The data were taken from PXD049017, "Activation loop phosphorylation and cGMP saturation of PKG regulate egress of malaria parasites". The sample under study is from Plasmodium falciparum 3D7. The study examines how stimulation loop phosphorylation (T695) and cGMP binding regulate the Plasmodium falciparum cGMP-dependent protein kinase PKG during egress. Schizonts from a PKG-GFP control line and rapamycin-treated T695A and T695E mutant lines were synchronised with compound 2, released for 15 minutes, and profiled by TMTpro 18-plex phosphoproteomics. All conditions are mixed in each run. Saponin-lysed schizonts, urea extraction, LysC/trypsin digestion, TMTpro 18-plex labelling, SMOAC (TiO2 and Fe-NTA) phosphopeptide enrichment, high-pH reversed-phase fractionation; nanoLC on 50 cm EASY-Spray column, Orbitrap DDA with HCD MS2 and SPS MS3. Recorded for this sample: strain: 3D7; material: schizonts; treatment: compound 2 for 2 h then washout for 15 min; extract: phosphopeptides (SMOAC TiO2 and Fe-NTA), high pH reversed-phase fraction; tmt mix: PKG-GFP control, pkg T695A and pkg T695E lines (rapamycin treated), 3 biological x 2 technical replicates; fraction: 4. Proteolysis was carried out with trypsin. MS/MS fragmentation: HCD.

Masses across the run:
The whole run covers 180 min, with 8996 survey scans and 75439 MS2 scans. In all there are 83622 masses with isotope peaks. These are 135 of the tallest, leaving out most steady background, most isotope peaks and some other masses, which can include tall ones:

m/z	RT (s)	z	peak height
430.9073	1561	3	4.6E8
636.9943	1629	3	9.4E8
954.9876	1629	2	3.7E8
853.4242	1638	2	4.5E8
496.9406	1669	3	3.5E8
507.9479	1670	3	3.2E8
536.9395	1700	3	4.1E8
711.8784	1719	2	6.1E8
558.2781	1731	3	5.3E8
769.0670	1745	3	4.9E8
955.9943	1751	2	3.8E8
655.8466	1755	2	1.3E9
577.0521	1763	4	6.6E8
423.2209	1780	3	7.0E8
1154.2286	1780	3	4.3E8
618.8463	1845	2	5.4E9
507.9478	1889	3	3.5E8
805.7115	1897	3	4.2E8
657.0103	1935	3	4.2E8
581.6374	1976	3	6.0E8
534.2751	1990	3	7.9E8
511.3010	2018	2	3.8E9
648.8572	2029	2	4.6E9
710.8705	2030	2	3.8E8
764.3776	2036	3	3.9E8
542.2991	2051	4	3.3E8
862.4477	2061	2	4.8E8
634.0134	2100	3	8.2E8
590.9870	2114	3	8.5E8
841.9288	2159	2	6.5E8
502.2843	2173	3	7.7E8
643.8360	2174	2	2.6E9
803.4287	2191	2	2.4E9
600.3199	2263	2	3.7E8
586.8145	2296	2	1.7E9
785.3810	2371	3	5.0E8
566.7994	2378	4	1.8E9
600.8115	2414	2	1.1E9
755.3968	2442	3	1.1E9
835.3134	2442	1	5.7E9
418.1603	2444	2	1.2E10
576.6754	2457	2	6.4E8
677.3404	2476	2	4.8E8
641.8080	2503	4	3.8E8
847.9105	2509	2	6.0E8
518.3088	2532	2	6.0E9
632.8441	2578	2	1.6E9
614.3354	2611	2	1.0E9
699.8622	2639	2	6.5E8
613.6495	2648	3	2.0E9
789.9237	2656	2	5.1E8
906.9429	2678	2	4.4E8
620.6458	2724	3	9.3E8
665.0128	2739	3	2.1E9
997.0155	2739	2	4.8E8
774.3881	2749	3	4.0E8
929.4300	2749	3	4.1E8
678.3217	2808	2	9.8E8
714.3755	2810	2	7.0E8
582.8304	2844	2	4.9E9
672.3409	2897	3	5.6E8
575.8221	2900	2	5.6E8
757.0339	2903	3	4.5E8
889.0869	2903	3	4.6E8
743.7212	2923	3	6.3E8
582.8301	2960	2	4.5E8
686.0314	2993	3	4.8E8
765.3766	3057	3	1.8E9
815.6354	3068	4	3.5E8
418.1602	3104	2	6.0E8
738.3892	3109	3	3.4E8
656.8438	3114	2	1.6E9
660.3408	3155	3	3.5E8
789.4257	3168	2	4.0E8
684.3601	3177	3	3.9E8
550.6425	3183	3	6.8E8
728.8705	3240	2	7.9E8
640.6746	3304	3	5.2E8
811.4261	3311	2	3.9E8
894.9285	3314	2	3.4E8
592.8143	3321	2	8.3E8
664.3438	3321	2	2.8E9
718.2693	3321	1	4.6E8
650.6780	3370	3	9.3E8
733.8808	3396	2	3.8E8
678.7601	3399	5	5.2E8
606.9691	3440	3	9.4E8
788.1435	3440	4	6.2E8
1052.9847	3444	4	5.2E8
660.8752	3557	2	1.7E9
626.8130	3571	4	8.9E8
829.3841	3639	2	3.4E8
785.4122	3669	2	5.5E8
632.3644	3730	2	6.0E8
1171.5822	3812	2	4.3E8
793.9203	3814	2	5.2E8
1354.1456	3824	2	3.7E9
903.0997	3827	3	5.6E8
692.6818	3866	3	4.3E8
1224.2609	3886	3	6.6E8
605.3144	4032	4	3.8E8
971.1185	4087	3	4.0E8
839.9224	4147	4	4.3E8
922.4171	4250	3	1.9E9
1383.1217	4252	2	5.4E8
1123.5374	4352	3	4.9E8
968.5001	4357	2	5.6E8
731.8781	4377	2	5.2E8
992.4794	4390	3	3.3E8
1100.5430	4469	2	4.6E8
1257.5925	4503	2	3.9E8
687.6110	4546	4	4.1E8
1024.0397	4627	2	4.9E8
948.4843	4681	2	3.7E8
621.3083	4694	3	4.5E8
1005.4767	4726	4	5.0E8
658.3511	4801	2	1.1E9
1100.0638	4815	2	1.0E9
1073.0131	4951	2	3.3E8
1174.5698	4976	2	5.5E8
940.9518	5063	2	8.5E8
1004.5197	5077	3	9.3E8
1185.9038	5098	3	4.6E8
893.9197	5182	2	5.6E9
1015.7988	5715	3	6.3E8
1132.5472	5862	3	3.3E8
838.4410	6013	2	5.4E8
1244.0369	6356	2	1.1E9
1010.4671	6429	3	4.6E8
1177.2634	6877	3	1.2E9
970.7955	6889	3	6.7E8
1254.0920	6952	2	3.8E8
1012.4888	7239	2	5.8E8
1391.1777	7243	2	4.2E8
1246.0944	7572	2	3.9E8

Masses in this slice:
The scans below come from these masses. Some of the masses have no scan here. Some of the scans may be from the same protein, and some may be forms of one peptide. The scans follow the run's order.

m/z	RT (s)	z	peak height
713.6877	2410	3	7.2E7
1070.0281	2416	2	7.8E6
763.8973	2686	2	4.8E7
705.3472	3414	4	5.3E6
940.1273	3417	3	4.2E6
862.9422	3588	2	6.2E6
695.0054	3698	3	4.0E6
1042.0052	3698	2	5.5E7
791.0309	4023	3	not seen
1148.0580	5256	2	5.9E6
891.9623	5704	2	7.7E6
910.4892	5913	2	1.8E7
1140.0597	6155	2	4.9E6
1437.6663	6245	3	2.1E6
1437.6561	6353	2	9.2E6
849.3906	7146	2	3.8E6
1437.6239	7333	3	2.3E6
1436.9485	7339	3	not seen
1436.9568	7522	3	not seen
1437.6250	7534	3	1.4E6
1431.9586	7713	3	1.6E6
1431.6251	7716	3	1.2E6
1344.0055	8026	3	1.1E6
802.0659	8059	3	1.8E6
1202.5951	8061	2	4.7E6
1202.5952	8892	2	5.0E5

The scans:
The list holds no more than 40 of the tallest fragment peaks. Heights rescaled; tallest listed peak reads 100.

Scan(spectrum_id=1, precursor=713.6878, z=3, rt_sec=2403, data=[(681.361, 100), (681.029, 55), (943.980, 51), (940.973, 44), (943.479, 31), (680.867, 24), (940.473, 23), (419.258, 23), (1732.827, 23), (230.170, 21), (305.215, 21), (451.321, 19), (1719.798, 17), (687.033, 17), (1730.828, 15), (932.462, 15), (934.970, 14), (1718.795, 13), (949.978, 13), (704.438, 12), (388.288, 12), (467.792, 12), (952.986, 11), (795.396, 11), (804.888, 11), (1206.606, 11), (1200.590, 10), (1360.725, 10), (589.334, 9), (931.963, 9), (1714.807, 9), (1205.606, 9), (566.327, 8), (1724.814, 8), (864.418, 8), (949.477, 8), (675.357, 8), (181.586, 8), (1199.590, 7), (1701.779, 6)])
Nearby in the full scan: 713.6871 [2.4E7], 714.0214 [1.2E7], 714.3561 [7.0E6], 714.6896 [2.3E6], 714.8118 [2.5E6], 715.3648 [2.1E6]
Peak annotations:
| m/z | ion |
|---|---|
| 305.22 | cleaved tag |
| 419.26 | b1 |
| 451.32 | y1 |
| 467.79 | y5^2+ |
| 566.33 | b2 |
| 589.33 | y7^2+ |
| 680.87 | y9-98^2+ |
| 681.03 | prec-98^3+ |
| 681.36 | prec-98^3+ isotope |
| 704.44 | y3-17 |
| 795.40 | b4 |
| 864.42 | b5-98 |
| 1360.73 | y9-98 |
Top candidate: (tmtpro)-NFDNS(ph)NENVNRK(tmtpro), probability 99%

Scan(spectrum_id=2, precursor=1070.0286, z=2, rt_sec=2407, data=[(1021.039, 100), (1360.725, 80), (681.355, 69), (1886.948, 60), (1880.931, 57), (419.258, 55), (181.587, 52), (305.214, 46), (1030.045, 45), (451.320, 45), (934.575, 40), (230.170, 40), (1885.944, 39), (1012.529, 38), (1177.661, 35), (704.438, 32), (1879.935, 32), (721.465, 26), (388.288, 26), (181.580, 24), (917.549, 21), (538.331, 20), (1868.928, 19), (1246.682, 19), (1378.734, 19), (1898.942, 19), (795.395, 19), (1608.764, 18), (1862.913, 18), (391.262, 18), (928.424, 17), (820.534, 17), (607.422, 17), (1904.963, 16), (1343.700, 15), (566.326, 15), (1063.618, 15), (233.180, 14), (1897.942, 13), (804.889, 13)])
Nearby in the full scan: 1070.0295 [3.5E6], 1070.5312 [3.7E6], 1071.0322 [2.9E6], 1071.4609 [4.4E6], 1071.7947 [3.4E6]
The same neutral mass as scan 1, in a different charge state and at about the same time. The peaks in common include scan 1's b1, b2, b4 and y1.
Peak annotations:
| m/z | ion |
|---|---|
| 305.21 | cleaved tag |
| 391.26 | a1 |
| 419.26 | b1 |
| 451.32 | y1 |
| 538.33 | a2 |
| 566.33 | b2 |
| 607.42 | y2 |
| 681.36 | b3 |
| 704.44 | y3-17 |
| 721.47 | y3 |
| 795.40 | b4 |
| 820.53 | y4 |
| 917.55 | y5-17 |
| 934.58 | y5 |
| 1021.04 | prec-98^2+ |
| 1063.62 | y6 |
| 1177.66 | y7 |
| 1246.68 | y8-98 |
| 1360.73 | y9-98 |
Top candidate: (tmtpro)-NFDNS(ph)NENVNRK(tmtpro), probability 99%

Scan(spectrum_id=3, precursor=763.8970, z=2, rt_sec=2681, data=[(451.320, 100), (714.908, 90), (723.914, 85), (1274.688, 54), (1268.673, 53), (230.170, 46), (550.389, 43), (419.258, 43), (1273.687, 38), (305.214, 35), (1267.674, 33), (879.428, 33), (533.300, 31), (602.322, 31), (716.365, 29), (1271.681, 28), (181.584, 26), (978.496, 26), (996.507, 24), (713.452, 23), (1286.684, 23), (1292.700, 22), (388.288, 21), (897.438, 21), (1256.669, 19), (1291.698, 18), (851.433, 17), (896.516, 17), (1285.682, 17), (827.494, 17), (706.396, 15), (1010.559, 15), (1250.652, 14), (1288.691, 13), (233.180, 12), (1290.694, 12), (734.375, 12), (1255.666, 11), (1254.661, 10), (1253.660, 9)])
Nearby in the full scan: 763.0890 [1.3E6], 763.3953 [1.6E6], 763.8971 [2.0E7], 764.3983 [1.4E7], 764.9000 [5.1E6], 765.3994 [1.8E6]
Peak annotations:
| m/z | ion |
|---|---|
| 305.21 | cleaved tag |
| 419.26 | b1 |
| 451.32 | y1 |
| 533.30 | b2 |
| 550.39 | y2 |
| 602.32 | b3-98 |
| 713.45 | y3 |
| 714.91 | prec-98^2+ |
| 716.37 | b4-98 |
| 827.49 | y4 |
| 879.43 | b5-98 |
| 896.52 | y5-98 |
| 978.50 | b6-98 |
| 1010.56 | y6-98 |
Top candidate: (tmtpro)-NNS(ph)NYVK(tmtpro), probability 99%

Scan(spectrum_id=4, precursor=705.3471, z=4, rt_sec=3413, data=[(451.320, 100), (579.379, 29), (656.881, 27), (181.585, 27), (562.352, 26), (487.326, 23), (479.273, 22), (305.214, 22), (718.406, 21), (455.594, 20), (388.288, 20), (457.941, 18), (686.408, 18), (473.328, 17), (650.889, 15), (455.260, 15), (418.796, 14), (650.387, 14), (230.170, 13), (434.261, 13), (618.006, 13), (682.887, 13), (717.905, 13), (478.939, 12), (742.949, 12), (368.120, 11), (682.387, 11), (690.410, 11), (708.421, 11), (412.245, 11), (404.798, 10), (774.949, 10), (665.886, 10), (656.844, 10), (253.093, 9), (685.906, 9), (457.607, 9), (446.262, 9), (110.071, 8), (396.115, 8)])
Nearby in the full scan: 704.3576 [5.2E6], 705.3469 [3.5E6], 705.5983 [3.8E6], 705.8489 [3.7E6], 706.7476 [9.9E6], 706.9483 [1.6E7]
Peak annotations:
| m/z | ion |
|---|---|
| 110.07 | immonium H |
| 305.21 | cleaved tag |
| 412.25 | b5^3+ |
| 418.80 | b2^2+ |
| 451.32 | y1 |
| 455.26 | b6^3+ |
| 455.59 | b6^3+ isotope |
| 478.94 | b7^3+ |
| 487.33 | b3^2+ |
| 562.35 | y2-17 |
| 579.38 | y2 |
| 682.39 | b6^2+ |
| 682.89 | b6^2+ isotope |
| 690.41 | y3-18 |
| 708.42 | y3 |
| 717.91 | b7^2+ |
| 718.41 | b7^2+ isotope |
Top candidate: (tmtpro)-K(tmtpro)VHM(ox)NEALS(ph)S(ph)NDEQK(tmtpro), probability 99%

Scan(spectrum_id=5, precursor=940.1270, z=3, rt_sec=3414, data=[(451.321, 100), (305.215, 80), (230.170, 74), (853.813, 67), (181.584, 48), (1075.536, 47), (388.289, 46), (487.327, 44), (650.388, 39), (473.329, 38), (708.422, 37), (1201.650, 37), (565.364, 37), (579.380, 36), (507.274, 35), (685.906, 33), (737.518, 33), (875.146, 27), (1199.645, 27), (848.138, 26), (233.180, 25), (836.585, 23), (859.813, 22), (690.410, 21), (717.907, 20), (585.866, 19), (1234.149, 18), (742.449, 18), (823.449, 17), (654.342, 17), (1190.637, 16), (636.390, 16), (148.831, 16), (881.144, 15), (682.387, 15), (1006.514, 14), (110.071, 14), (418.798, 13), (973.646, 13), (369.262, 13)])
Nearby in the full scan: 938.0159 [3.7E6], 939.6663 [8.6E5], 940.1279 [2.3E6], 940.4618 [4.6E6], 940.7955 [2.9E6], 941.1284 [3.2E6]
Same neutral mass as scan 4, at another charge and at about the same time. Shared peaks include scan 4's b2^2+, b3^2+, b6^2+, b7^2+, y1, y2 and y3.
Peak annotations:
| m/z | ion |
|---|---|
| 110.07 | immonium H |
| 305.22 | cleaved tag |
| 369.26 | b1^2+ |
| 418.80 | b2^2+ |
| 451.32 | y1 |
| 487.33 | b3^2+ |
| 579.38 | y2 |
| 682.39 | b6^2+ |
| 690.41 | y3-18 |
| 708.42 | y3 |
| 717.91 | b7^2+ |
| 737.52 | b1 |
| 823.45 | y4 |
| 836.59 | b2 |
| 973.65 | b3 |
| 1006.51 | y6-98 |
Top candidate: (tmtpro)-K(tmtpro)VHM(ox)NEALS(ph)S(ph)NDEQK(tmtpro), probability 99%

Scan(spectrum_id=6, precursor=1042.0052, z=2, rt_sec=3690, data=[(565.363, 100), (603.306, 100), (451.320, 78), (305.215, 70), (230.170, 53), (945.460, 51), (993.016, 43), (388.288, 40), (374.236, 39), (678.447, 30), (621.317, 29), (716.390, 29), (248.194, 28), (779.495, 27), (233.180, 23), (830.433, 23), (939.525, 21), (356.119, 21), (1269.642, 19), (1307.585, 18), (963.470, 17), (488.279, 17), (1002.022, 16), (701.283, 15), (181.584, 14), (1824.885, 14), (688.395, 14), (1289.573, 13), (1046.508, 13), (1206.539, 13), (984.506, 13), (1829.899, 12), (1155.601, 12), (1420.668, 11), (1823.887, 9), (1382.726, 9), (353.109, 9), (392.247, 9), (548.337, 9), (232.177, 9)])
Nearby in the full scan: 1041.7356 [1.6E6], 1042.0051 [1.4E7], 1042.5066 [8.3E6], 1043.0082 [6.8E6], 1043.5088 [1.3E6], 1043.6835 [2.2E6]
Peak annotations:
| m/z | ion |
|---|---|
| 305.22 | cleaved tag |
| 451.32 | y1 |
| 488.28 | b2-98 |
| 548.34 | y2-17 |
| 565.36 | y2 |
| 603.31 | b3-98 |
| 678.45 | y3 |
| 701.28 | b3 |
| 716.39 | b4-98 |
| 779.50 | y4 |
| 830.43 | b5-98 |
| 939.53 | y5 |
| 945.46 | b6-98 |
| 993.02 | prec-98^2+ |
| 1046.51 | b7-98 |
| 1155.60 | y7 |
| 1206.54 | b8-98 |
| 1269.64 | y8 |
| 1307.59 | b9-98 |
| 1382.73 | y9 |
| 1420.67 | b10-98 |
Top candidate: (tmtpro)-S(ph)NDINDTC(cam)TINK(tmtpro), probability 99%

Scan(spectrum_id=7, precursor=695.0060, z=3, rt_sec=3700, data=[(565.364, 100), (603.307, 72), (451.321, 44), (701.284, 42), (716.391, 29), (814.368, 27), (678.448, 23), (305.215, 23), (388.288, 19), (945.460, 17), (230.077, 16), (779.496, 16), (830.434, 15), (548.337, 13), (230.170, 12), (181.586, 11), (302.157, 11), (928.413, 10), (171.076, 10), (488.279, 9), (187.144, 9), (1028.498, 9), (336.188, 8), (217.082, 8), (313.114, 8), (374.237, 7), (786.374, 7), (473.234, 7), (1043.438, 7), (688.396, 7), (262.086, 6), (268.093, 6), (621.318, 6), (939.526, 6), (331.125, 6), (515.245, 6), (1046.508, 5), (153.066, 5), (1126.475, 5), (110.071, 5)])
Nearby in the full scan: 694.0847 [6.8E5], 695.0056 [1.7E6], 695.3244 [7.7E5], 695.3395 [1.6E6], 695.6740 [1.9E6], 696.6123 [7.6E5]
Same neutral mass as scan 6, in a different charge state and at about the same time. Recurring here: scan 6's b3, y1, y2, y3, y4 and y5.
Peak annotations:
| m/z | ion |
|---|---|
| 217.08 | int DT |
| 230.08 | int ND |
| 262.09 | int TC(cam) |
| 305.22 | cleaved tag |
| 313.11 | int NDT-18 |
| 331.13 | int NDT |
| 451.32 | y1 |
| 488.28 | b2-98 |
| 548.34 | y2-17 |
| 565.36 | y2 |
| 603.31 | b3-98 |
| 678.45 | y3 |
| 701.28 | b3 |
| 716.39 | b4-98 |
| 779.50 | y4 |
| 786.37 | a4 |
| 814.37 | b4 |
| 830.43 | b5-98 |
| 928.41 | b5 |
| 939.53 | y5 |
| 945.46 | b6-98 |
| 1043.44 | b6 |
| 1046.51 | b7-98 |
| 1126.48 | b7-18 |
Top candidate: (tmtpro)-S(ph)NDINDTC(cam)TINK(tmtpro), probability 99%

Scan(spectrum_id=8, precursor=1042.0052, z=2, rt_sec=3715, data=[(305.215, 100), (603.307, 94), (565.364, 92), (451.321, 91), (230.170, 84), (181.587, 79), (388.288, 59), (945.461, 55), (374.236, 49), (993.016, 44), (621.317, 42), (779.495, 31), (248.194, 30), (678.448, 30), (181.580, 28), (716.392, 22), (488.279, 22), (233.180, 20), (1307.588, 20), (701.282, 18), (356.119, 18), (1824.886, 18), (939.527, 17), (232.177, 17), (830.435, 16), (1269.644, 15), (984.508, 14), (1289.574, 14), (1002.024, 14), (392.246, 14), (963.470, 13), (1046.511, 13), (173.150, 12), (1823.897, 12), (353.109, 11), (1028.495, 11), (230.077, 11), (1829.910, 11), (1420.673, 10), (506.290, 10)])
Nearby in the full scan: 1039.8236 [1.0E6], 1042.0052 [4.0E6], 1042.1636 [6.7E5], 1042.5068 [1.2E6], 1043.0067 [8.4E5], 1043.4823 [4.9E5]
The same precursor as scan 6 and at about the same time. The peaks in common include scan 6's b3, y1, y2, y3, y4, y5 and y8.
Peak annotations:
| m/z | ion |
|---|---|
| 230.08 | int ND |
| 305.22 | cleaved tag |
| 451.32 | y1 |
| 488.28 | b2-98 |
| 565.36 | y2 |
| 603.31 | b3-98 |
| 678.45 | y3 |
| 701.28 | b3 |
| 716.39 | b4-98 |
| 779.50 | y4 |
| 830.44 | b5-98 |
| 939.53 | y5 |
| 945.46 | b6-98 |
| 993.02 | prec-98^2+ |
| 1046.51 | b7-98 |
| 1269.64 | y8 |
| 1307.59 | b9-98 |
| 1420.67 | b10-98 |
Top candidate: (tmtpro)-S(ph)NDINDTC(cam)TINK(tmtpro), probability 99%

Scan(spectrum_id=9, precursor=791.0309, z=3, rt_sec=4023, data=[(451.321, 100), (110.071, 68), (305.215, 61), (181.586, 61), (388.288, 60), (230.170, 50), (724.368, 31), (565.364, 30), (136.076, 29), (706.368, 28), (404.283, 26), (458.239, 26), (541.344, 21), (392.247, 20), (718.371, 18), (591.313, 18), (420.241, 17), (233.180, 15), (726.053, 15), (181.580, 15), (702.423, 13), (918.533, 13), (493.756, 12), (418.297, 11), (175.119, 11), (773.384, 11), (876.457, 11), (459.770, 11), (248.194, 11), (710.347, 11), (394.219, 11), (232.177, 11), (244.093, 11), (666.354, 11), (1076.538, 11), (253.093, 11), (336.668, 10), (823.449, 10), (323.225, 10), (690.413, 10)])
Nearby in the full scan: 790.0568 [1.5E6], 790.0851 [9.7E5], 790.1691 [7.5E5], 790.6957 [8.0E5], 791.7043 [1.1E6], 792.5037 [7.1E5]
Peak annotations:
| m/z | ion |
|---|---|
| 110.07 | immonium H |
| 305.22 | cleaved tag |
| 404.28 | b1 |
| 451.32 | y1 |
| 458.24 | b5^2+ |
| 493.76 | b6^2+ |
| 541.34 | b2 |
| 690.41 | y3-18 |
| 823.45 | y4 |
Top candidate: (tmtpro)-VHMNEALS(ph)S(ph)NDEQK(tmtpro) picked at isotope +1, probability 70%

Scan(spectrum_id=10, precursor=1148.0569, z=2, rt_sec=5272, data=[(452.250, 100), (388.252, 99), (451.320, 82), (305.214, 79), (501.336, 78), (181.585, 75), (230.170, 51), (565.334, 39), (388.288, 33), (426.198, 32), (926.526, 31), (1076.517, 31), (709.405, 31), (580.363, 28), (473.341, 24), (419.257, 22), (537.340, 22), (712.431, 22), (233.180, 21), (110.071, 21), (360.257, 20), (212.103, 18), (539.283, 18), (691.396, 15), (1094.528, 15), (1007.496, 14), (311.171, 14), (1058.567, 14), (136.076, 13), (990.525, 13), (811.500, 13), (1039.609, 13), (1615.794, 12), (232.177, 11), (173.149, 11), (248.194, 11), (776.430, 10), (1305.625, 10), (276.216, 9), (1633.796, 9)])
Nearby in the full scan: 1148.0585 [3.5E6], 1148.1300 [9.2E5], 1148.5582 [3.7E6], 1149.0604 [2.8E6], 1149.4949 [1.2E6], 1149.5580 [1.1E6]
Peak annotations:
| m/z | ion |
|---|---|
| 305.21 | cleaved tag |
| 311.17 | int PNV |
| 426.20 | int PNVD |
| 451.32 | y1 |
| 452.25 | b1 |
| 501.34 | b2-64 |
| 537.34 | a2 |
| 539.28 | int PNVDI |
| 565.33 | b2 |
| 580.36 | y2 |
| 691.40 | y3-18 |
| 709.41 | y3 |
| 712.43 | b4-64 |
| 776.43 | b4 |
| 811.50 | b5-64 |
| 926.53 | b6-64 |
| 990.53 | b6 |
| 1007.50 | y6-98 |
| 1039.61 | b7-64 |
| 1094.53 | y7-98 |
Top candidate: (tmtpro)-M(ox)LPNVDISS(ph)NDEEK(tmtpro), probability 80%; or (tmtpro)-M(ox)LPNVDIS(ph)SNDEEK(tmtpro), probability 15%
Localization is not certain.

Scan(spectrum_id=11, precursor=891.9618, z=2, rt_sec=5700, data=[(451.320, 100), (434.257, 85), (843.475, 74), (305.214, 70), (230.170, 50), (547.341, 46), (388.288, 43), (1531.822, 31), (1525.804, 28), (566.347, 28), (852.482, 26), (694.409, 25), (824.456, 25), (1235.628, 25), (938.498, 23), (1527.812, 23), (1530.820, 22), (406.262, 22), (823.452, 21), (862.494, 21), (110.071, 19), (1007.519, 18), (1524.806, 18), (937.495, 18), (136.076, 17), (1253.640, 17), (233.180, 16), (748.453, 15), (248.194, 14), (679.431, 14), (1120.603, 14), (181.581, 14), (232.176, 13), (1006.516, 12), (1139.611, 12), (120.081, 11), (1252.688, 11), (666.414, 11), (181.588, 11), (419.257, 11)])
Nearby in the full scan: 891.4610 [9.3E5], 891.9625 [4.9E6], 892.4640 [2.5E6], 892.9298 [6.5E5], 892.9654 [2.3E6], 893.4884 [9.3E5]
Peak annotations:
| m/z | ion |
|---|---|
| 120.08 | immonium F |
| 305.21 | cleaved tag |
| 406.26 | a1 |
| 434.26 | b1 |
| 451.32 | y1 |
| 547.34 | b2 |
| 566.35 | y2 |
| 666.41 | a3 |
| 679.43 | y3 |
| 694.41 | b3 |
| 748.45 | y4-98 |
| 823.45 | b4 |
| 862.49 | y5-98 |
| 937.50 | b5 |
| 1006.52 | b6-98 |
Top candidate: (tmtpro)-ELFENS(ph)IDK(tmtpro), probability 99%

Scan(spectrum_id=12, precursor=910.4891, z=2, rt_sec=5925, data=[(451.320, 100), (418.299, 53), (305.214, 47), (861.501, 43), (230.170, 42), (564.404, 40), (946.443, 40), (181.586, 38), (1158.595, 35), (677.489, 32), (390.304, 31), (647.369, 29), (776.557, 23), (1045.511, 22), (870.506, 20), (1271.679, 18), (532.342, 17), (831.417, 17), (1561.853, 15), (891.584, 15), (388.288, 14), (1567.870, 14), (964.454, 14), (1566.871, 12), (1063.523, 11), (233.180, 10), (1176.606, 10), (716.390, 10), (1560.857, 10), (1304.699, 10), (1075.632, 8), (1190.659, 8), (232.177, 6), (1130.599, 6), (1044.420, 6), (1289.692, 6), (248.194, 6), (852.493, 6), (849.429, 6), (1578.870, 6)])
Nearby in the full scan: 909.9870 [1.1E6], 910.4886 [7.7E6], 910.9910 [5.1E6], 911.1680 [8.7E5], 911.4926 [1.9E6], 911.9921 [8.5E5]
Peak annotations:
| m/z | ion |
|---|---|
| 305.21 | cleaved tag |
| 390.30 | a1 |
| 418.30 | b1 |
| 451.32 | y1 |
| 532.34 | b2 |
| 564.40 | y2 |
| 647.37 | b3 |
| 677.49 | y3 |
| 716.39 | b4-98 |
| 776.56 | y4 |
| 831.42 | b5-98 |
| 861.50 | prec-98^2+ |
| 891.58 | y5 |
| 946.44 | b6-98 |
| 1044.42 | b6 |
| 1045.51 | b7-98 |
| 1075.63 | y7-98 |
| 1158.60 | b8-98 |
| 1190.66 | y8-98 |
| 1271.68 | b9-98 |
| 1304.70 | y9-98 |
Top candidate: (tmtpro)-INDS(ph)DDVLIK(tmtpro), probability 99%

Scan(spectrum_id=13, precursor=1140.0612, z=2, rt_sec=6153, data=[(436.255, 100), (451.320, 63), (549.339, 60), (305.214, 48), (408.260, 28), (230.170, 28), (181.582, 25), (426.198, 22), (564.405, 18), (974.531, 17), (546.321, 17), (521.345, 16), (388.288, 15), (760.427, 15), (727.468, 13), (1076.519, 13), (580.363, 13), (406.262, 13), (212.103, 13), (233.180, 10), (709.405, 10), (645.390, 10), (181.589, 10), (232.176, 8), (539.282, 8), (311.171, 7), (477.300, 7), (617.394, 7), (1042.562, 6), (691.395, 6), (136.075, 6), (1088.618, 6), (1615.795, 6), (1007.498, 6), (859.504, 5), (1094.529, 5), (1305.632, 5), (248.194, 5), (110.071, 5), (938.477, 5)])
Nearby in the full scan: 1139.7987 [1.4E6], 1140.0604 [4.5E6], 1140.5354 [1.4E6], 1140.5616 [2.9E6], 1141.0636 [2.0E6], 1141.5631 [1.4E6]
Peak annotations:
| m/z | ion |
|---|---|
| 212.10 | int PN |
| 305.21 | cleaved tag |
| 311.17 | int PNV |
| 408.26 | a1 |
| 426.20 | int PNVD |
| 436.26 | b1 |
| 451.32 | y1 |
| 521.35 | a2 |
| 539.28 | int PNVDI |
| 549.34 | b2 |
| 580.36 | y2 |
| 691.40 | y3-18 |
| 709.41 | y3 |
| 859.50 | b5 |
| 938.48 | y5 |
| 974.53 | b6 |
| 1007.50 | y6-98 |
| 1094.53 | y7-98 |
Top candidate: (tmtpro)-MLPNVDISS(ph)NDEEK(tmtpro), probability 85%; or (tmtpro)-MLPNVDIS(ph)SNDEEK(tmtpro), probability 15%
Localization is not certain.

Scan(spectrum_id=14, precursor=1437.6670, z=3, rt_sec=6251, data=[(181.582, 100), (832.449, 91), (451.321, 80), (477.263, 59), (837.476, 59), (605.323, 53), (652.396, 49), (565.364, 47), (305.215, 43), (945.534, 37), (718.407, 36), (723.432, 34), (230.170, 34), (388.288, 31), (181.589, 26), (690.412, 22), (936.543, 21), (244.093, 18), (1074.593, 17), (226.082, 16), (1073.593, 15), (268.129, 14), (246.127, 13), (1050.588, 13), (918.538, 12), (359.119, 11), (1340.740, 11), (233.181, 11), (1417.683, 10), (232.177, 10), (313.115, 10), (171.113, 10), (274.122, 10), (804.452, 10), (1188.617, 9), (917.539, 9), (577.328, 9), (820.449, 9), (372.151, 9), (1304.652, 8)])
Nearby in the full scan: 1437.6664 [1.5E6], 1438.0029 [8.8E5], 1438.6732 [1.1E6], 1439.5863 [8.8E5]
Peak annotations:
| m/z | ion |
|---|---|
| 244.09 | int DQ |
| 246.13 | int LC(cam)-28 |
| 274.12 | int LC(cam) |
| 305.22 | cleaved tag |
| 359.12 | int QDD |
| 372.15 | int QNE |
| 451.32 | y1 |
| 477.26 | b2 |
| 565.36 | y2 |
| 577.33 | a3 |
| 605.32 | b3 |
| 652.40 | y3 |
| 690.41 | a4 |
| 718.41 | b4 |
| 723.43 | y4 |
| 804.45 | a5 |
| 820.45 | y5-17 |
| 832.45 | b5 |
| 837.48 | y5 |
| 917.54 | a6 |
| 918.54 | y6-18 |
| 936.54 | y6 |
| 945.53 | b6 |
| 1050.59 | y7 |
| 1073.59 | b7 |
| 1074.59 | b7 isotope |
| 1188.62 | b8 |
| 1417.68 | b10 |
Top candidate: (tmtpro)-GDQLNIQDDNLC(cam)IQNEPTSFS(ph)QDNENVNASNK(tmtpro) picked at isotope +1, probability 35%; or (tmtpro)-GDQLNIQDDNLC(cam)IQNEPTS(ph)FSQDNENVNASNK(tmtpro) picked at isotope +1, probability 35%; or (tmtpro)-GDQLNIQDDNLC(cam)IQNEPT(ph)SFSQDNENVNASNK(tmtpro) picked at isotope +1, probability 15%
Localization is not certain.

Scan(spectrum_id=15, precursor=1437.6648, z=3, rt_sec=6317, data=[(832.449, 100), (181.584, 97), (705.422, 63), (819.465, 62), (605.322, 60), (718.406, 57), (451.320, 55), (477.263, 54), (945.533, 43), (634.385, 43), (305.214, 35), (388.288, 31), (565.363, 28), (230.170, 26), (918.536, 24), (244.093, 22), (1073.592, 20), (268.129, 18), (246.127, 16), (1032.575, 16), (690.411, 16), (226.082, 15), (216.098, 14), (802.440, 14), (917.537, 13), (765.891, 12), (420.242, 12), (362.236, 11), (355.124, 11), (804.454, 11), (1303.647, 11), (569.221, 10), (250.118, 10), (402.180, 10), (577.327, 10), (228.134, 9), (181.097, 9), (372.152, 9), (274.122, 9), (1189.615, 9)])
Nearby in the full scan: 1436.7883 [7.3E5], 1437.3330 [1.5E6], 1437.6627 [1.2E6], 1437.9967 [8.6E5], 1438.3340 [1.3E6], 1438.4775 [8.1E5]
Peak annotations:
| m/z | ion |
|---|---|
| 216.10 | int SQ |
| 228.13 | int LN |
| 244.09 | int DQ |
| 246.13 | int LC(cam)-28 |
| 274.12 | int LC(cam) |
| 305.21 | cleaved tag |
| 362.24 | b1 |
| 372.15 | int QNE |
| 402.18 | int C(cam)IQ |
| 451.32 | y1 |
| 477.26 | b2 |
| 565.36 | y2 |
| 577.33 | a3 |
| 605.32 | b3 |
| 634.39 | y3-98 |
| 690.41 | a4 |
| 705.42 | y4-98 |
| 718.41 | b4 |
| 804.45 | a5 |
| 819.47 | y5-98 |
| 832.45 | b5 |
| 917.54 | a6 |
| 918.54 | y6-98 |
| 945.53 | b6 |
| 1032.58 | y7-98 |
| 1073.59 | b7 |
| 1303.65 | b9 |
Top candidate: (tmtpro)-GDQLNIQDDNLC(cam)IQNEPTSFSQDNENVNAS(ph)NK(tmtpro) picked at isotope +1, probability 90%

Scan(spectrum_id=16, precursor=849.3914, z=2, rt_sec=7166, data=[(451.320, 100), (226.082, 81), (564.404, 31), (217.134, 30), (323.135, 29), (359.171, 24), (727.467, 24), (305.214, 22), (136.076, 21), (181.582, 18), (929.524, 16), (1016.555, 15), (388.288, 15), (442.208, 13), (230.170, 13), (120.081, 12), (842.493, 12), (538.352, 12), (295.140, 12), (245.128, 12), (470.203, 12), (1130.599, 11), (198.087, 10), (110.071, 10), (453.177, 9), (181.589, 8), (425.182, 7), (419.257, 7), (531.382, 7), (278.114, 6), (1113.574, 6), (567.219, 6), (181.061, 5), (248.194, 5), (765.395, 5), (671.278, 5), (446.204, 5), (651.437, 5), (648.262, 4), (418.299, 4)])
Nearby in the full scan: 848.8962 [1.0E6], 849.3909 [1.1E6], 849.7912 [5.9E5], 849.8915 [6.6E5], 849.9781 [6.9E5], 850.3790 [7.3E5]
Peak annotations:
| m/z | ion |
|---|---|
| 120.08 | immonium F |
| 136.08 | immonium Y |
| 217.13 | int PF-28 |
| 226.08 | b2-98 |
| 245.13 | int PF |
| 305.21 | cleaved tag |
| 323.14 | b3-98 |
| 359.17 | int NPF |
| 446.20 | int PFNS |
| 451.32 | y1 |
| 470.20 | b4-98 |
| 564.40 | y2 |
| 648.26 | int PFNSSD |
| 671.28 | b6-98 |
| 727.47 | y3 |
| 842.49 | y4 |
| 929.52 | y5 |
| 1016.56 | y6 |
| 1113.57 | y7-17 |
| 1130.60 | y7 |
Top candidate: (ac)-S(ph)NPFNSSDYIK(tmtpro), probability 99%

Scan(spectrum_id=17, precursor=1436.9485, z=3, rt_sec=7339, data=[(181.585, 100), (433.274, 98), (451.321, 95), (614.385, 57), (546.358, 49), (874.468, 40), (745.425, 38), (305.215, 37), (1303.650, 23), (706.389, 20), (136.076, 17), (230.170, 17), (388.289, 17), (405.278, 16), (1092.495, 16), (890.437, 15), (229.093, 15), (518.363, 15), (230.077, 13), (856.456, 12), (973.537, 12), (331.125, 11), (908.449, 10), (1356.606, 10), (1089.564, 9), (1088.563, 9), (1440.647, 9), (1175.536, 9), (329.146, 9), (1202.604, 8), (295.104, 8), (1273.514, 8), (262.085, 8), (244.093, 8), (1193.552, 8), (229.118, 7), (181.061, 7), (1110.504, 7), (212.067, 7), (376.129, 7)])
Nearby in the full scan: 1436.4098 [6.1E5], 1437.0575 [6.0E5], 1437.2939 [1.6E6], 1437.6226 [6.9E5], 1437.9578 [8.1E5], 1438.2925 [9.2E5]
Peak annotations:
| m/z | ion |
|---|---|
| 136.08 | immonium Y |
| 229.09 | int NN |
| 229.12 | int VE |
| 230.08 | int ND |
| 244.09 | int EN |
| 262.09 | int NM(ox) |
| 305.22 | cleaved tag |
| 329.15 | int NDV |
| 331.13 | int TND |
| 376.13 | int NNM(ox) |
| 405.28 | a1 |
| 433.27 | b1 |
| 451.32 | y1 |
| 518.36 | a2 |
| 546.36 | b2 |
| 614.39 | y2 |
| 706.39 | b3 |
| 745.43 | y3 |
| 856.46 | y4-18 |
| 874.47 | y4 |
| 890.44 | b5-18 |
| 908.45 | b5 |
| 973.54 | y5 |
| 1088.56 | y6 |
| 1089.56 | y6 isotope |
| 1092.50 | b7-98 |
| 1193.55 | b8-98 |
| 1202.60 | y7 |
| 1273.51 | b8-18 |
| 1303.65 | y8 |
| 1356.61 | b9-98 |
Top candidate: (tmtpro)-QIC(cam)SDS(ph)DTYTYNNM(ox)NNNDVENITNDVEMYK(tmtpro), probability 45%; or (tmtpro)-QIC(cam)SDSDT(ph)YTYNNM(ox)NNNDVENITNDVEMYK(tmtpro), probability 30%; or (tmtpro)-QIC(cam)SDSDTYT(ph)YNNM(ox)NNNDVENITNDVEMYK(tmtpro), probability 5%; or (tmtpro)-QIC(cam)S(ph)DSDTYTYNNM(ox)NNNDVENITNDVEMYK(tmtpro), probability 5%
Localization is not certain.

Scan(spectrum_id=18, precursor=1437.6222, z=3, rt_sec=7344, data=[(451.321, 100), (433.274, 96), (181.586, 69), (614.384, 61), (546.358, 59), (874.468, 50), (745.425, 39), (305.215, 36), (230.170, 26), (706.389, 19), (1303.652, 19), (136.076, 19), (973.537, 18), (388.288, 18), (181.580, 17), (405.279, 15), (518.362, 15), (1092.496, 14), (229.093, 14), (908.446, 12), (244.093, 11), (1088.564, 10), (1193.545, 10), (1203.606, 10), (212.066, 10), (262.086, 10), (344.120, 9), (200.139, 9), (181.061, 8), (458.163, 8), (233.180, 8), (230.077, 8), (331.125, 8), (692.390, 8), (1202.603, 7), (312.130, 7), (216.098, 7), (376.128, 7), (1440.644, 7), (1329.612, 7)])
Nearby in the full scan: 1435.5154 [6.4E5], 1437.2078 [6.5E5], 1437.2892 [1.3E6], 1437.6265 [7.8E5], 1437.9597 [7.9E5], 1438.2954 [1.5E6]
Peak annotations:
| m/z | ion |
|---|---|
| 136.08 | immonium Y |
| 216.10 | int TN |
| 229.09 | int NN |
| 230.08 | int ND |
| 244.09 | int EN |
| 262.09 | int NM(ox) |
| 305.22 | cleaved tag |
| 331.13 | int TND |
| 344.12 | int NND |
| 376.13 | int NNM(ox) |
| 405.28 | a1 |
| 433.27 | b1 |
| 451.32 | y1 |
| 458.16 | int NNND |
| 518.36 | a2 |
| 546.36 | b2 |
| 614.38 | y2 |
| 706.39 | b3 |
| 745.43 | y3 |
| 874.47 | y4 |
| 908.45 | b5 |
| 973.54 | y5 |
| 1088.56 | y6 |
| 1092.50 | b7-98 |
| 1193.55 | b8-98 |
| 1202.60 | y7 |
| 1203.61 | y7 isotope |
| 1303.65 | y8 |
Top candidate: (tmtpro)-QIC(cam)SDS(ph)DTYTYNNM(ox)NNNDVENITNDVEMYK(tmtpro) picked at isotope +2, probability 35%; or (tmtpro)-QIC(cam)SDS(ph)DTYTYN(deam)NM(ox)NNNDVENITNDVEMYK(tmtpro) picked at isotope +1, probability 10%; or (tmtpro)-QIC(cam)SDS(ph)DTYTYNNM(ox)N(deam)NNDVENITNDVEMYK(tmtpro) picked at isotope +1, probability 5%; or (tmtpro)-QIC(cam)SDS(ph)DTYTYNNM(ox)NNN(deam)DVENITNDVEMYK(tmtpro) picked at isotope +1, probability 5%
The extra dalton could be deamidation or an isotope peak.

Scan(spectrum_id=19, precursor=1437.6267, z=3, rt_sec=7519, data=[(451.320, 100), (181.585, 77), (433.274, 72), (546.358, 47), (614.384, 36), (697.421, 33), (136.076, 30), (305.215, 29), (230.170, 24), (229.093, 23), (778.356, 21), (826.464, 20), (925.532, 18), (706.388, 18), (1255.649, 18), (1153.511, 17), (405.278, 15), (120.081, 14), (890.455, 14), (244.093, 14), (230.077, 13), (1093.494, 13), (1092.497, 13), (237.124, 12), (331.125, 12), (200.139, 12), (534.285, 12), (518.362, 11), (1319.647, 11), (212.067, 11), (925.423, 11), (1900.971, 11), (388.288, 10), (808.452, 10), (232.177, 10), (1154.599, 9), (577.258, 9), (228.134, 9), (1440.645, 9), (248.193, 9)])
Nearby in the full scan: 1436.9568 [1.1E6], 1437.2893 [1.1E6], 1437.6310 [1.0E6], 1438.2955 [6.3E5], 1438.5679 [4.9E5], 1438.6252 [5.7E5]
Peak annotations:
| m/z | ion |
|---|---|
| 136.08 | immonium Y |
| 200.14 | int NI-28 |
| 228.13 | int NI |
| 229.09 | int NN |
| 230.08 | int ND |
| 244.09 | int EN |
| 305.22 | cleaved tag |
| 331.13 | int TND |
| 405.28 | a1 |
| 433.27 | b1 |
| 451.32 | y1 |
| 518.36 | a2 |
| 546.36 | b2 |
| 614.38 | y2 |
| 697.42 | y3-64 |
| 706.39 | b3 |
| 826.46 | y4-64 |
| 890.46 | y4 |
| 925.53 | y5-64 |
| 1092.50 | b7-98 |
| 1093.49 | b7-98 isotope |
| 1154.60 | y7-64 |
| 1255.65 | y8-64 |
| 1319.65 | y8 |
Top candidate: (tmtpro)-QIC(cam)SDS(ph)DTYTYNNMNNNDVENITNDVEM(ox)YK(tmtpro) picked at isotope +2, probability 30%; or (tmtpro)-QIC(cam)S(ph)DSDTYTYNNMNNNDVENITNDVEM(ox)YK(tmtpro) picked at isotope +2, probability 25%; or (tmtpro)-QIC(cam)SDSDT(ph)YTYNNMNNNDVENITNDVEM(ox)YK(tmtpro) picked at isotope +2, probability 10%; or (tmtpro)-QIC(cam)SDSDTY(ph)TYNNMNNNDVENITNDVEM(ox)YK(tmtpro) picked at isotope +2, probability 10%
Localization is not certain.

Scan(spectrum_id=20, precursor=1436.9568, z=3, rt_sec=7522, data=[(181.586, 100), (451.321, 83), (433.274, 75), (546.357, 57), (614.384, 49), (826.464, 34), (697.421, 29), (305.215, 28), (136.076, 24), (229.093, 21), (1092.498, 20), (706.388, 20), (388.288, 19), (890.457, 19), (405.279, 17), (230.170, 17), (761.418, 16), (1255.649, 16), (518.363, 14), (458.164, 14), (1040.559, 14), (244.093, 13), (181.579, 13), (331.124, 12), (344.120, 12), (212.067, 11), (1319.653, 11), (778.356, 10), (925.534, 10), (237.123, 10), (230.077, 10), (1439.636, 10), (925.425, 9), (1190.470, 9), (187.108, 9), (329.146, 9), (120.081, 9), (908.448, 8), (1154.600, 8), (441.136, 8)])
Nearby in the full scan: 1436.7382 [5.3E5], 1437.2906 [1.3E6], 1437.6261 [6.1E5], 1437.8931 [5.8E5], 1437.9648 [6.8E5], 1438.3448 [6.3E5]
Peak annotations:
| m/z | ion |
|---|---|
| 136.08 | immonium Y |
| 229.09 | int NN |
| 230.08 | int ND |
| 244.09 | int EN |
| 305.22 | cleaved tag |
| 329.15 | int NDV |
| 331.12 | int TND |
| 344.12 | int NND |
| 405.28 | a1 |
| 433.27 | b1 |
| 451.32 | y1 |
| 458.16 | int NNND |
| 518.36 | a2 |
| 546.36 | b2 |
| 614.38 | y2 |
| 697.42 | y3-64 |
| 706.39 | b3 |
| 761.42 | y3 |
| 826.46 | y4-64 |
| 890.46 | y4 |
| 908.45 | b5 |
| 925.53 | y5-64 |
| 1040.56 | y6-64 |
| 1092.50 | b7-98 |
| 1154.60 | y7-64 |
| 1190.47 | b7 |
| 1255.65 | y8-64 |
| 1319.65 | y8 |
Top candidate: (tmtpro)-QIC(cam)SDS(ph)DTYTYNNMNNNDVENITNDVEM(ox)YK(tmtpro), probability 80%; or (tmtpro)-QIC(cam)S(ph)DSDTYTYNNMNNNDVENITNDVEM(ox)YK(tmtpro), probability 5%
Localization is not certain.

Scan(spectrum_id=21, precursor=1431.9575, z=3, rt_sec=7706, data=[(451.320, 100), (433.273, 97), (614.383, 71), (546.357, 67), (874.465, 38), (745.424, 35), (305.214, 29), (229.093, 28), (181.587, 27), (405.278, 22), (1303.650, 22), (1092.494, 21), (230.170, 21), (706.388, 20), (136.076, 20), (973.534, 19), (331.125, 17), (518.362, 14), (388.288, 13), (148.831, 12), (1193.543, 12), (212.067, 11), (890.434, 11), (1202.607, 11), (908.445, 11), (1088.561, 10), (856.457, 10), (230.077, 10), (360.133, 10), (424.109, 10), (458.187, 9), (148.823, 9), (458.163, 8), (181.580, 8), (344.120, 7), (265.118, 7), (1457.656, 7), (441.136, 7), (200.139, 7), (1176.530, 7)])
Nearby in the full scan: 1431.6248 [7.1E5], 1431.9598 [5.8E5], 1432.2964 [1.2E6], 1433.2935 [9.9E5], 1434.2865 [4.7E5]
Peak annotations:
| m/z | ion |
|---|---|
| 136.08 | immonium Y |
| 229.09 | int NN |
| 230.08 | int ND |
| 265.12 | int TY |
| 305.21 | cleaved tag |
| 331.13 | int TND |
| 344.12 | int NND |
| 360.13 | int NNM |
| 405.28 | a1 |
| 433.27 | b1 |
| 451.32 | y1 |
| 458.16 | int NNND |
| 458.19 | int NDVE |
| 518.36 | a2 |
| 546.36 | b2 |
| 614.38 | y2 |
| 706.39 | b3 |
| 745.42 | y3 |
| 856.46 | y4-18 |
| 874.47 | y4 |
| 890.43 | b5-18 |
| 908.45 | b5 |
| 973.53 | y5 |
| 1088.56 | y6 |
| 1092.49 | b7-98 |
| 1193.54 | b8-98 |
| 1202.61 | y7 |
| 1303.65 | y8 |
| 1457.66 | b10-98 |
Top candidate: (tmtpro)-QIC(cam)SDS(ph)DTYTYNNMNNNDVENITNDVEMYK(tmtpro) picked at isotope +1, probability 75%; or (tmtpro)-QIC(cam)SDSDT(ph)YTYNNMNNNDVENITNDVEMYK(tmtpro) picked at isotope +1, probability 10%; or (tmtpro)-QIC(cam)S(ph)DSDTYTYNNMNNNDVENITNDVEMYK(tmtpro) picked at isotope +1, probability 5%
Localization is not certain.

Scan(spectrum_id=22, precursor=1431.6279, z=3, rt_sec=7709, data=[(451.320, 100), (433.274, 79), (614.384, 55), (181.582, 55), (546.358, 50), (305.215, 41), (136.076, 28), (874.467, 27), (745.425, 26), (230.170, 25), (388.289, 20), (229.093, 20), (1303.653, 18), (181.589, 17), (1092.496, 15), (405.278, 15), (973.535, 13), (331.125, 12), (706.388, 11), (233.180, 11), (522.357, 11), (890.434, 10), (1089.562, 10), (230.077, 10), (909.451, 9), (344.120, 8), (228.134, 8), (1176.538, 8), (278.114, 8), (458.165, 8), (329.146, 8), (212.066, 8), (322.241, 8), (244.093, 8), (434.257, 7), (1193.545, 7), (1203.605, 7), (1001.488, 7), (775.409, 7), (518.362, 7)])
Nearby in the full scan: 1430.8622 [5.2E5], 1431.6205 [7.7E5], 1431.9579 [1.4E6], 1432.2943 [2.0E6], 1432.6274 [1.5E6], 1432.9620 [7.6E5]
Peak annotations:
| m/z | ion |
|---|---|
| 136.08 | immonium Y |
| 228.13 | int NI |
| 229.09 | int NN |
| 230.08 | int ND |
| 244.09 | int EN |
| 278.11 | int YN |
| 305.22 | cleaved tag |
| 329.15 | int NDV |
| 331.13 | int TND |
| 344.12 | int NND |
| 405.28 | a1 |
| 433.27 | b1 |
| 451.32 | y1 |
| 458.17 | int NNND |
| 518.36 | a2 |
| 546.36 | b2 |
| 614.38 | y2 |
| 706.39 | b3 |
| 745.43 | y3 |
| 775.41 | b4-98 |
| 874.47 | y4 |
| 890.43 | b5-98 |
| 973.54 | y5 |
| 1092.50 | b7-98 |
| 1193.55 | b8-98 |
| 1303.65 | y8 |
Top candidate: (tmtpro)-QIC(cam)S(ph)DSDTYTYNNMNNNDVENITNDVEMYK(tmtpro), probability 60%; or (tmtpro)-QIC(cam)SDS(ph)DTYTYNNMNNNDVENITNDVEMYK(tmtpro), probability 20%
Localization is not certain.

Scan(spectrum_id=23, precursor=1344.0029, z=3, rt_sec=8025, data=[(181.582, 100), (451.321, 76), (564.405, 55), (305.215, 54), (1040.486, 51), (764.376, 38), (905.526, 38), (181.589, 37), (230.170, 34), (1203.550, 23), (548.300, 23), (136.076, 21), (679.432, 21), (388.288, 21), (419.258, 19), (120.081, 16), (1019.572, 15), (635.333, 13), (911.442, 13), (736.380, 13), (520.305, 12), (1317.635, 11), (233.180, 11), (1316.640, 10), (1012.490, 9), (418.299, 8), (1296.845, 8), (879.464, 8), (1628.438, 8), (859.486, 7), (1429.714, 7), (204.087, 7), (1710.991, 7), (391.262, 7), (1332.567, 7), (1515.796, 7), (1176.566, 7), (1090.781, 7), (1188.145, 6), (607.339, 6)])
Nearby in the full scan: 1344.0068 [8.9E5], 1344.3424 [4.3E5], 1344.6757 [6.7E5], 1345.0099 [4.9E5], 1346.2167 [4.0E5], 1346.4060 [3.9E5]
Peak annotations:
| m/z | ion |
|---|---|
| 120.08 | immonium F |
| 136.08 | immonium Y |
| 305.22 | cleaved tag |
| 391.26 | a1 |
| 419.26 | b1 |
| 451.32 | y1 |
| 520.31 | a2 |
| 548.30 | b2 |
| 564.41 | y2 |
| 607.34 | a3 |
| 635.33 | b3 |
| 679.43 | y3 |
| 736.38 | a4 |
| 764.38 | b4 |
| 905.53 | y5 |
| 911.44 | b5 |
| 1012.49 | a6 |
| 1019.57 | y6 |
| 1040.49 | b6 |
| 1203.55 | b7 |
| 1316.64 | b8 |
| 1317.64 | b8 isotope |
| 1429.71 | b9 |
| 1515.80 | y11 |
Top candidate: (tmtpro)-NESEFEYLLELS(ph)DK(tmtpro)EGPNLDNPEDLK(tmtpro), probability 99%

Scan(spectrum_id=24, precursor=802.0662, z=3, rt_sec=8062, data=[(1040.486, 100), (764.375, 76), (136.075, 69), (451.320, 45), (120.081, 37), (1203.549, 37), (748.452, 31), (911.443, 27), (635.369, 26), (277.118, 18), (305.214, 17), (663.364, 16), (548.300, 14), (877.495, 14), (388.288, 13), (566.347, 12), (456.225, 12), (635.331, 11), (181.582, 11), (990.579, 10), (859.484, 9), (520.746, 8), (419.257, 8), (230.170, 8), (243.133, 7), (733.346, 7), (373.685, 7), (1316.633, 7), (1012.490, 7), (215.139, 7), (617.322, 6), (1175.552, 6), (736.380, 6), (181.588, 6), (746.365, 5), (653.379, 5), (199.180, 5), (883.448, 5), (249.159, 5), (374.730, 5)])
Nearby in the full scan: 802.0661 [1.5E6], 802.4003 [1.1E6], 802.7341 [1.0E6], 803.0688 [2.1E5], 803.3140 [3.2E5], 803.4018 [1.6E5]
Against scan 23, this peptide measures about 1625.81 Da lighter. The peaks in common include scan 23's b2, b3, b4, b5, b6, b7, b8 and y1.
Peak annotations:
| m/z | ion |
|---|---|
| 120.08 | immonium F |
| 136.08 | immonium Y |
| 215.14 | int LE-28 |
| 243.13 | int LE |
| 277.12 | int EF |
| 305.21 | cleaved tag |
| 374.73 | y4-98^2+ |
| 419.26 | b1 |
| 451.32 | y1 |
| 548.30 | b2 |
| 566.35 | y2 |
| 617.32 | b3-18 |
| 635.33 | b3 |
| 635.37 | y3-98 |
| 733.35 | y3 |
| 736.38 | a4 |
| 746.37 | b4-18 |
| 748.45 | y4-98 |
| 764.38 | b4 |
| 877.50 | y5-98 |
| 883.45 | a5 |
| 911.44 | b5 |
| 990.58 | y6-98 |
| 1012.49 | a6 |
| 1040.49 | b6 |
| 1175.55 | a7 |
| 1203.55 | b7 |
| 1316.63 | b8 |
Top candidate: (tmtpro)-NESEFEYLLELS(ph)DK(tmtpro), probability 99%

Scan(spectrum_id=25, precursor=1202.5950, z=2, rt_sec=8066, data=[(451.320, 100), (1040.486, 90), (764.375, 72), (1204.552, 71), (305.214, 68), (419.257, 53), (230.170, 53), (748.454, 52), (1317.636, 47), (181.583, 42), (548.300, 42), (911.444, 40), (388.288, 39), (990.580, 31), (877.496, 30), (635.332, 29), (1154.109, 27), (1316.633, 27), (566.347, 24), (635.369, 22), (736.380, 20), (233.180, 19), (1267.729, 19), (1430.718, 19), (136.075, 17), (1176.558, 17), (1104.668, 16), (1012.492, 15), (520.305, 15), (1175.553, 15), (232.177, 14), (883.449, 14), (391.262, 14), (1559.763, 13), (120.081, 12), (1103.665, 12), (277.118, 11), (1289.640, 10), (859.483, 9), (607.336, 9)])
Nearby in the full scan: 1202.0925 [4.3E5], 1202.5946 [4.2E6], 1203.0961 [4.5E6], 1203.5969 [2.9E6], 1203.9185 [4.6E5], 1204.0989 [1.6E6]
Same neutral mass as scan 24, in a different charge state and at about the same time. Recurring here: that scan's b2, b3, b4, b5, b6, b8, y1 and y2.
Peak annotations:
| m/z | ion |
|---|---|
| 120.08 | immonium F |
| 136.08 | immonium Y |
| 277.12 | int EF |
| 305.21 | cleaved tag |
| 391.26 | a1 |
| 419.26 | b1 |
| 451.32 | y1 |
| 520.31 | a2 |
| 548.30 | b2 |
| 566.35 | y2 |
| 607.34 | a3 |
| 635.33 | b3 |
| 635.37 | y3-98 |
| 736.38 | a4 |
| 748.45 | y4-98 |
| 764.38 | b4 |
| 877.50 | y5-98 |
| 883.45 | a5 |
| 911.44 | b5 |
| 990.58 | y6-98 |
| 1012.49 | a6 |
| 1040.49 | b6 |
| 1103.67 | y7-98 |
| 1316.63 | b8 |
Top candidate: (tmtpro)-NESEFEYLLELS(ph)DK(tmtpro), probability 99%

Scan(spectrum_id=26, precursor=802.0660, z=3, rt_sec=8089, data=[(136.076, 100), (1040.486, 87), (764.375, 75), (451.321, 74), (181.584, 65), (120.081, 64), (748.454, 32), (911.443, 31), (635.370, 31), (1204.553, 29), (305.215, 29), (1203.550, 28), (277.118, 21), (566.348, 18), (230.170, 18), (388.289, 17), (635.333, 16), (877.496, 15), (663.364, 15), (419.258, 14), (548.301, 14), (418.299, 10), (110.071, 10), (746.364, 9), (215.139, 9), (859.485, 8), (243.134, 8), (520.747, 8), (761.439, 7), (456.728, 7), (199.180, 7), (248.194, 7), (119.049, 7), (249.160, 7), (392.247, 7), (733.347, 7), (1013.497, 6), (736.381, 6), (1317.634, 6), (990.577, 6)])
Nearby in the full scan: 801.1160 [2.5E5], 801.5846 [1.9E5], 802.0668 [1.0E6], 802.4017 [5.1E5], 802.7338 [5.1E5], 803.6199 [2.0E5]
Same precursor as scan 24 and at about the same time. Shared peaks include that scan's b3, b4, b5, b6, b7, y1, y2 and y3.
Peak annotations:
| m/z | ion |
|---|---|
| 120.08 | immonium F |
| 136.08 | immonium Y |
| 215.14 | int LE-28 |
| 243.13 | int LE |
| 277.12 | int EF |
| 305.22 | cleaved tag |
| 419.26 | b1 |
| 451.32 | y1 |
| 548.30 | b2 |
| 566.35 | y2 |
| 635.33 | b3 |
| 635.37 | y3-98 |
| 733.35 | y3 |
| 736.38 | a4 |
| 746.36 | b4-18 |
| 748.45 | y4-98 |
| 764.38 | b4 |
| 877.50 | y5-98 |
| 911.44 | b5 |
| 990.58 | y6-98 |
| 1040.49 | b6 |
| 1203.55 | b7 |
| 1204.55 | b7 isotope |
Top candidate: (tmtpro)-NESEFEYLLELS(ph)DK(tmtpro), probability 99%

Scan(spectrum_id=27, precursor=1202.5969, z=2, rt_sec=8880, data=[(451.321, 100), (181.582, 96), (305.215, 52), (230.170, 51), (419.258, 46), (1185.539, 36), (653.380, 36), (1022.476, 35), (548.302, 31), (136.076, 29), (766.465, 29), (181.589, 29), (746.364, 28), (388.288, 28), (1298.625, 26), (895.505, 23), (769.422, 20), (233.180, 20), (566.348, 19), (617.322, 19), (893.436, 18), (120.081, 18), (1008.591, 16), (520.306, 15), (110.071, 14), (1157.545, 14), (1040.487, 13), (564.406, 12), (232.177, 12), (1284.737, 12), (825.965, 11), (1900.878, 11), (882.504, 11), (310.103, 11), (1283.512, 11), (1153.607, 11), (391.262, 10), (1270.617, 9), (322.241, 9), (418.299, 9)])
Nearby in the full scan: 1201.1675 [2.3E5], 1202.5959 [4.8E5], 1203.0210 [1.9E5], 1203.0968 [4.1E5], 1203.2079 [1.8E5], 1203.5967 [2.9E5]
The same neutral mass as scan 24, in a different charge state, but 14 min later. A modification may sit on another residue here, which would move the fragments between the two sites. Recurring here: scan 24's b1, b2, y1 and y2.
Peak annotations:
| m/z | ion |
|---|---|
| 120.08 | immonium F |
| 136.08 | immonium Y |
| 305.22 | cleaved tag |
| 391.26 | a1 |
| 419.26 | b1 |
| 451.32 | y1 |
| 520.31 | a2 |
| 548.30 | b2 |
| 566.35 | y2 |
| 617.32 | b3-98 |
| 653.38 | y3 |
| 746.36 | b4-98 |
| 766.47 | y4 |
| 893.44 | b5-98 |
| 895.51 | y5 |
| 1008.59 | y6 |
| 1022.48 | b6-98 |
| 1153.61 | prec-98^2+ |
| 1185.54 | b7-98 |
| 1283.51 | b7 |
| 1284.74 | y8 |
| 1298.63 | b8-98 |
Top candidate: (tmtpro)-NES(ph)EFEYLLELSDK(tmtpro), probability 99%

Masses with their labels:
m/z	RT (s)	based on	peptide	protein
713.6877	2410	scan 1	(tmtpro)-NFDNS(ph)NENVNRK(tmtpro)	Uncharacterized protein (C6KT88)
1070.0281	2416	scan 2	(tmtpro)-NFDNS(ph)NENVNRK(tmtpro)	Uncharacterized protein (C6KT88)
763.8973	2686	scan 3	(tmtpro)-NNS(ph)NYVK(tmtpro)	AP2 domain transcription factor AP2-O, putative (Q8IHT5)
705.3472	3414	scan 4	(tmtpro)-K(tmtpro)VHM(ox)NEALS(ph)S(ph)NDEQK(tmtpro)	Uncharacterized protein (C6KT88)
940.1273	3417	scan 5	(tmtpro)-K(tmtpro)VHM(ox)NEALS(ph)S(ph)NDEQK(tmtpro)	Uncharacterized protein (C6KT88)
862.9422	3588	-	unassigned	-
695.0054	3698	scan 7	(tmtpro)-S(ph)NDINDTC(cam)TINK(tmtpro)	AP2 domain transcription factor AP2-O, putative (Q8IHT5)
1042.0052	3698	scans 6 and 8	(tmtpro)-S(ph)NDINDTC(cam)TINK(tmtpro)	AP2 domain transcription factor AP2-O, putative (Q8IHT5)
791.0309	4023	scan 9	(tmtpro)-VHMNEALS(ph)S(ph)NDEQK(tmtpro) picked at isotope +1 (uncertain)	Uncharacterized protein (C6KT88), if the peptide is right
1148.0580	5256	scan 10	(tmtpro)-M(ox)LPNVDISS(ph)NDEEK(tmtpro) (site uncertain)	AP2 domain transcription factor AP2-O, putative (Q8IHT5)
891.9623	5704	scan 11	(tmtpro)-ELFENS(ph)IDK(tmtpro)	Uncharacterized protein (C6KT88)
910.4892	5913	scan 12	(tmtpro)-INDS(ph)DDVLIK(tmtpro)	AP2 domain transcription factor AP2-O, putative (Q8IHT5)
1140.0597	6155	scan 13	(tmtpro)-MLPNVDISS(ph)NDEEK(tmtpro) (site uncertain)	AP2 domain transcription factor AP2-O, putative (Q8IHT5)
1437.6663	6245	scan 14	(tmtpro)-GDQLNIQDDNLC(cam)IQNEPTSFS(ph)QDNENVNASNK(tmtpro) picked at isotope +1 (site uncertain)	AP2 domain transcription factor AP2-O, putative (Q8IHT5)
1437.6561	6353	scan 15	(tmtpro)-GDQLNIQDDNLC(cam)IQNEPTSFSQDNENVNAS(ph)NK(tmtpro) picked at isotope +1	AP2 domain transcription factor AP2-O, putative (Q8IHT5)
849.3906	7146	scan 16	(ac)-S(ph)NPFNSSDYIK(tmtpro)	AP2 domain transcription factor AP2-O, putative (Q8IHT5)
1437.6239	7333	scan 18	(tmtpro)-QIC(cam)SDS(ph)DTYTYNNM(ox)NNNDVENITNDVEMYK(tmtpro) picked at isotope +2 (only a guess)	AP2 domain transcription factor AP2-O, putative (Q8IHT5), if the peptide is right
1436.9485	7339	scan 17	(tmtpro)-QIC(cam)SDS(ph)DTYTYNNM(ox)NNNDVENITNDVEMYK(tmtpro) (site uncertain)	AP2 domain transcription factor AP2-O, putative (Q8IHT5)
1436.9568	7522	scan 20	(tmtpro)-QIC(cam)SDS(ph)DTYTYNNMNNNDVENITNDVEM(ox)YK(tmtpro) (site uncertain)	AP2 domain transcription factor AP2-O, putative (Q8IHT5)
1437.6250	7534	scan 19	(tmtpro)-QIC(cam)SDS(ph)DTYTYNNMNNNDVENITNDVEM(ox)YK(tmtpro) picked at isotope +2 (only a guess)	AP2 domain transcription factor AP2-O, putative (Q8IHT5), if the peptide is right
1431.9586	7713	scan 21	(tmtpro)-QIC(cam)SDS(ph)DTYTYNNMNNNDVENITNDVEMYK(tmtpro) picked at isotope +1 (site uncertain)	AP2 domain transcription factor AP2-O, putative (Q8IHT5)
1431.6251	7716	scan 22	(tmtpro)-QIC(cam)S(ph)DSDTYTYNNMNNNDVENITNDVEMYK(tmtpro) (site uncertain)	AP2 domain transcription factor AP2-O, putative (Q8IHT5)
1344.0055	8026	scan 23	(tmtpro)-NESEFEYLLELS(ph)DK(tmtpro)EGPNLDNPEDLK(tmtpro)	AP2 domain transcription factor AP2-O, putative (Q8IHT5)
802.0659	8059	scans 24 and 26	(tmtpro)-NESEFEYLLELS(ph)DK(tmtpro)	AP2 domain transcription factor AP2-O, putative (Q8IHT5)
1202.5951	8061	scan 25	(tmtpro)-NESEFEYLLELS(ph)DK(tmtpro)	AP2 domain transcription factor AP2-O, putative (Q8IHT5)
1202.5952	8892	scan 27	(tmtpro)-NES(ph)EFEYLLELSDK(tmtpro)	AP2 domain transcription factor AP2-O, putative (Q8IHT5)

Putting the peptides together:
- Scans 1, 2, 4, 5 and 11: 3 peptides of Uncharacterized protein (PF3D7_0625200, C6KT88). These scans cover residues 88-99, 339-353 and 371-379 of its 385 residues. Scan 9 may belong here too.
- Scans 3, 6, 7, 8, 10, 12, 13, 14, 15, 16, 17, 20, 21, 22, 23, 24, 25, 26 and 27: 9 peptides of AP2 domain transcription factor AP2-O, putative (PF3D7_1143100, Q8IHT5). These scans cover residues 2-12, 130-139, 271-277, 334-347, 405-434, 455-486, 579-590 and 1339-1364 of its 1604 residues. Scans 18 and 19 may belong here too.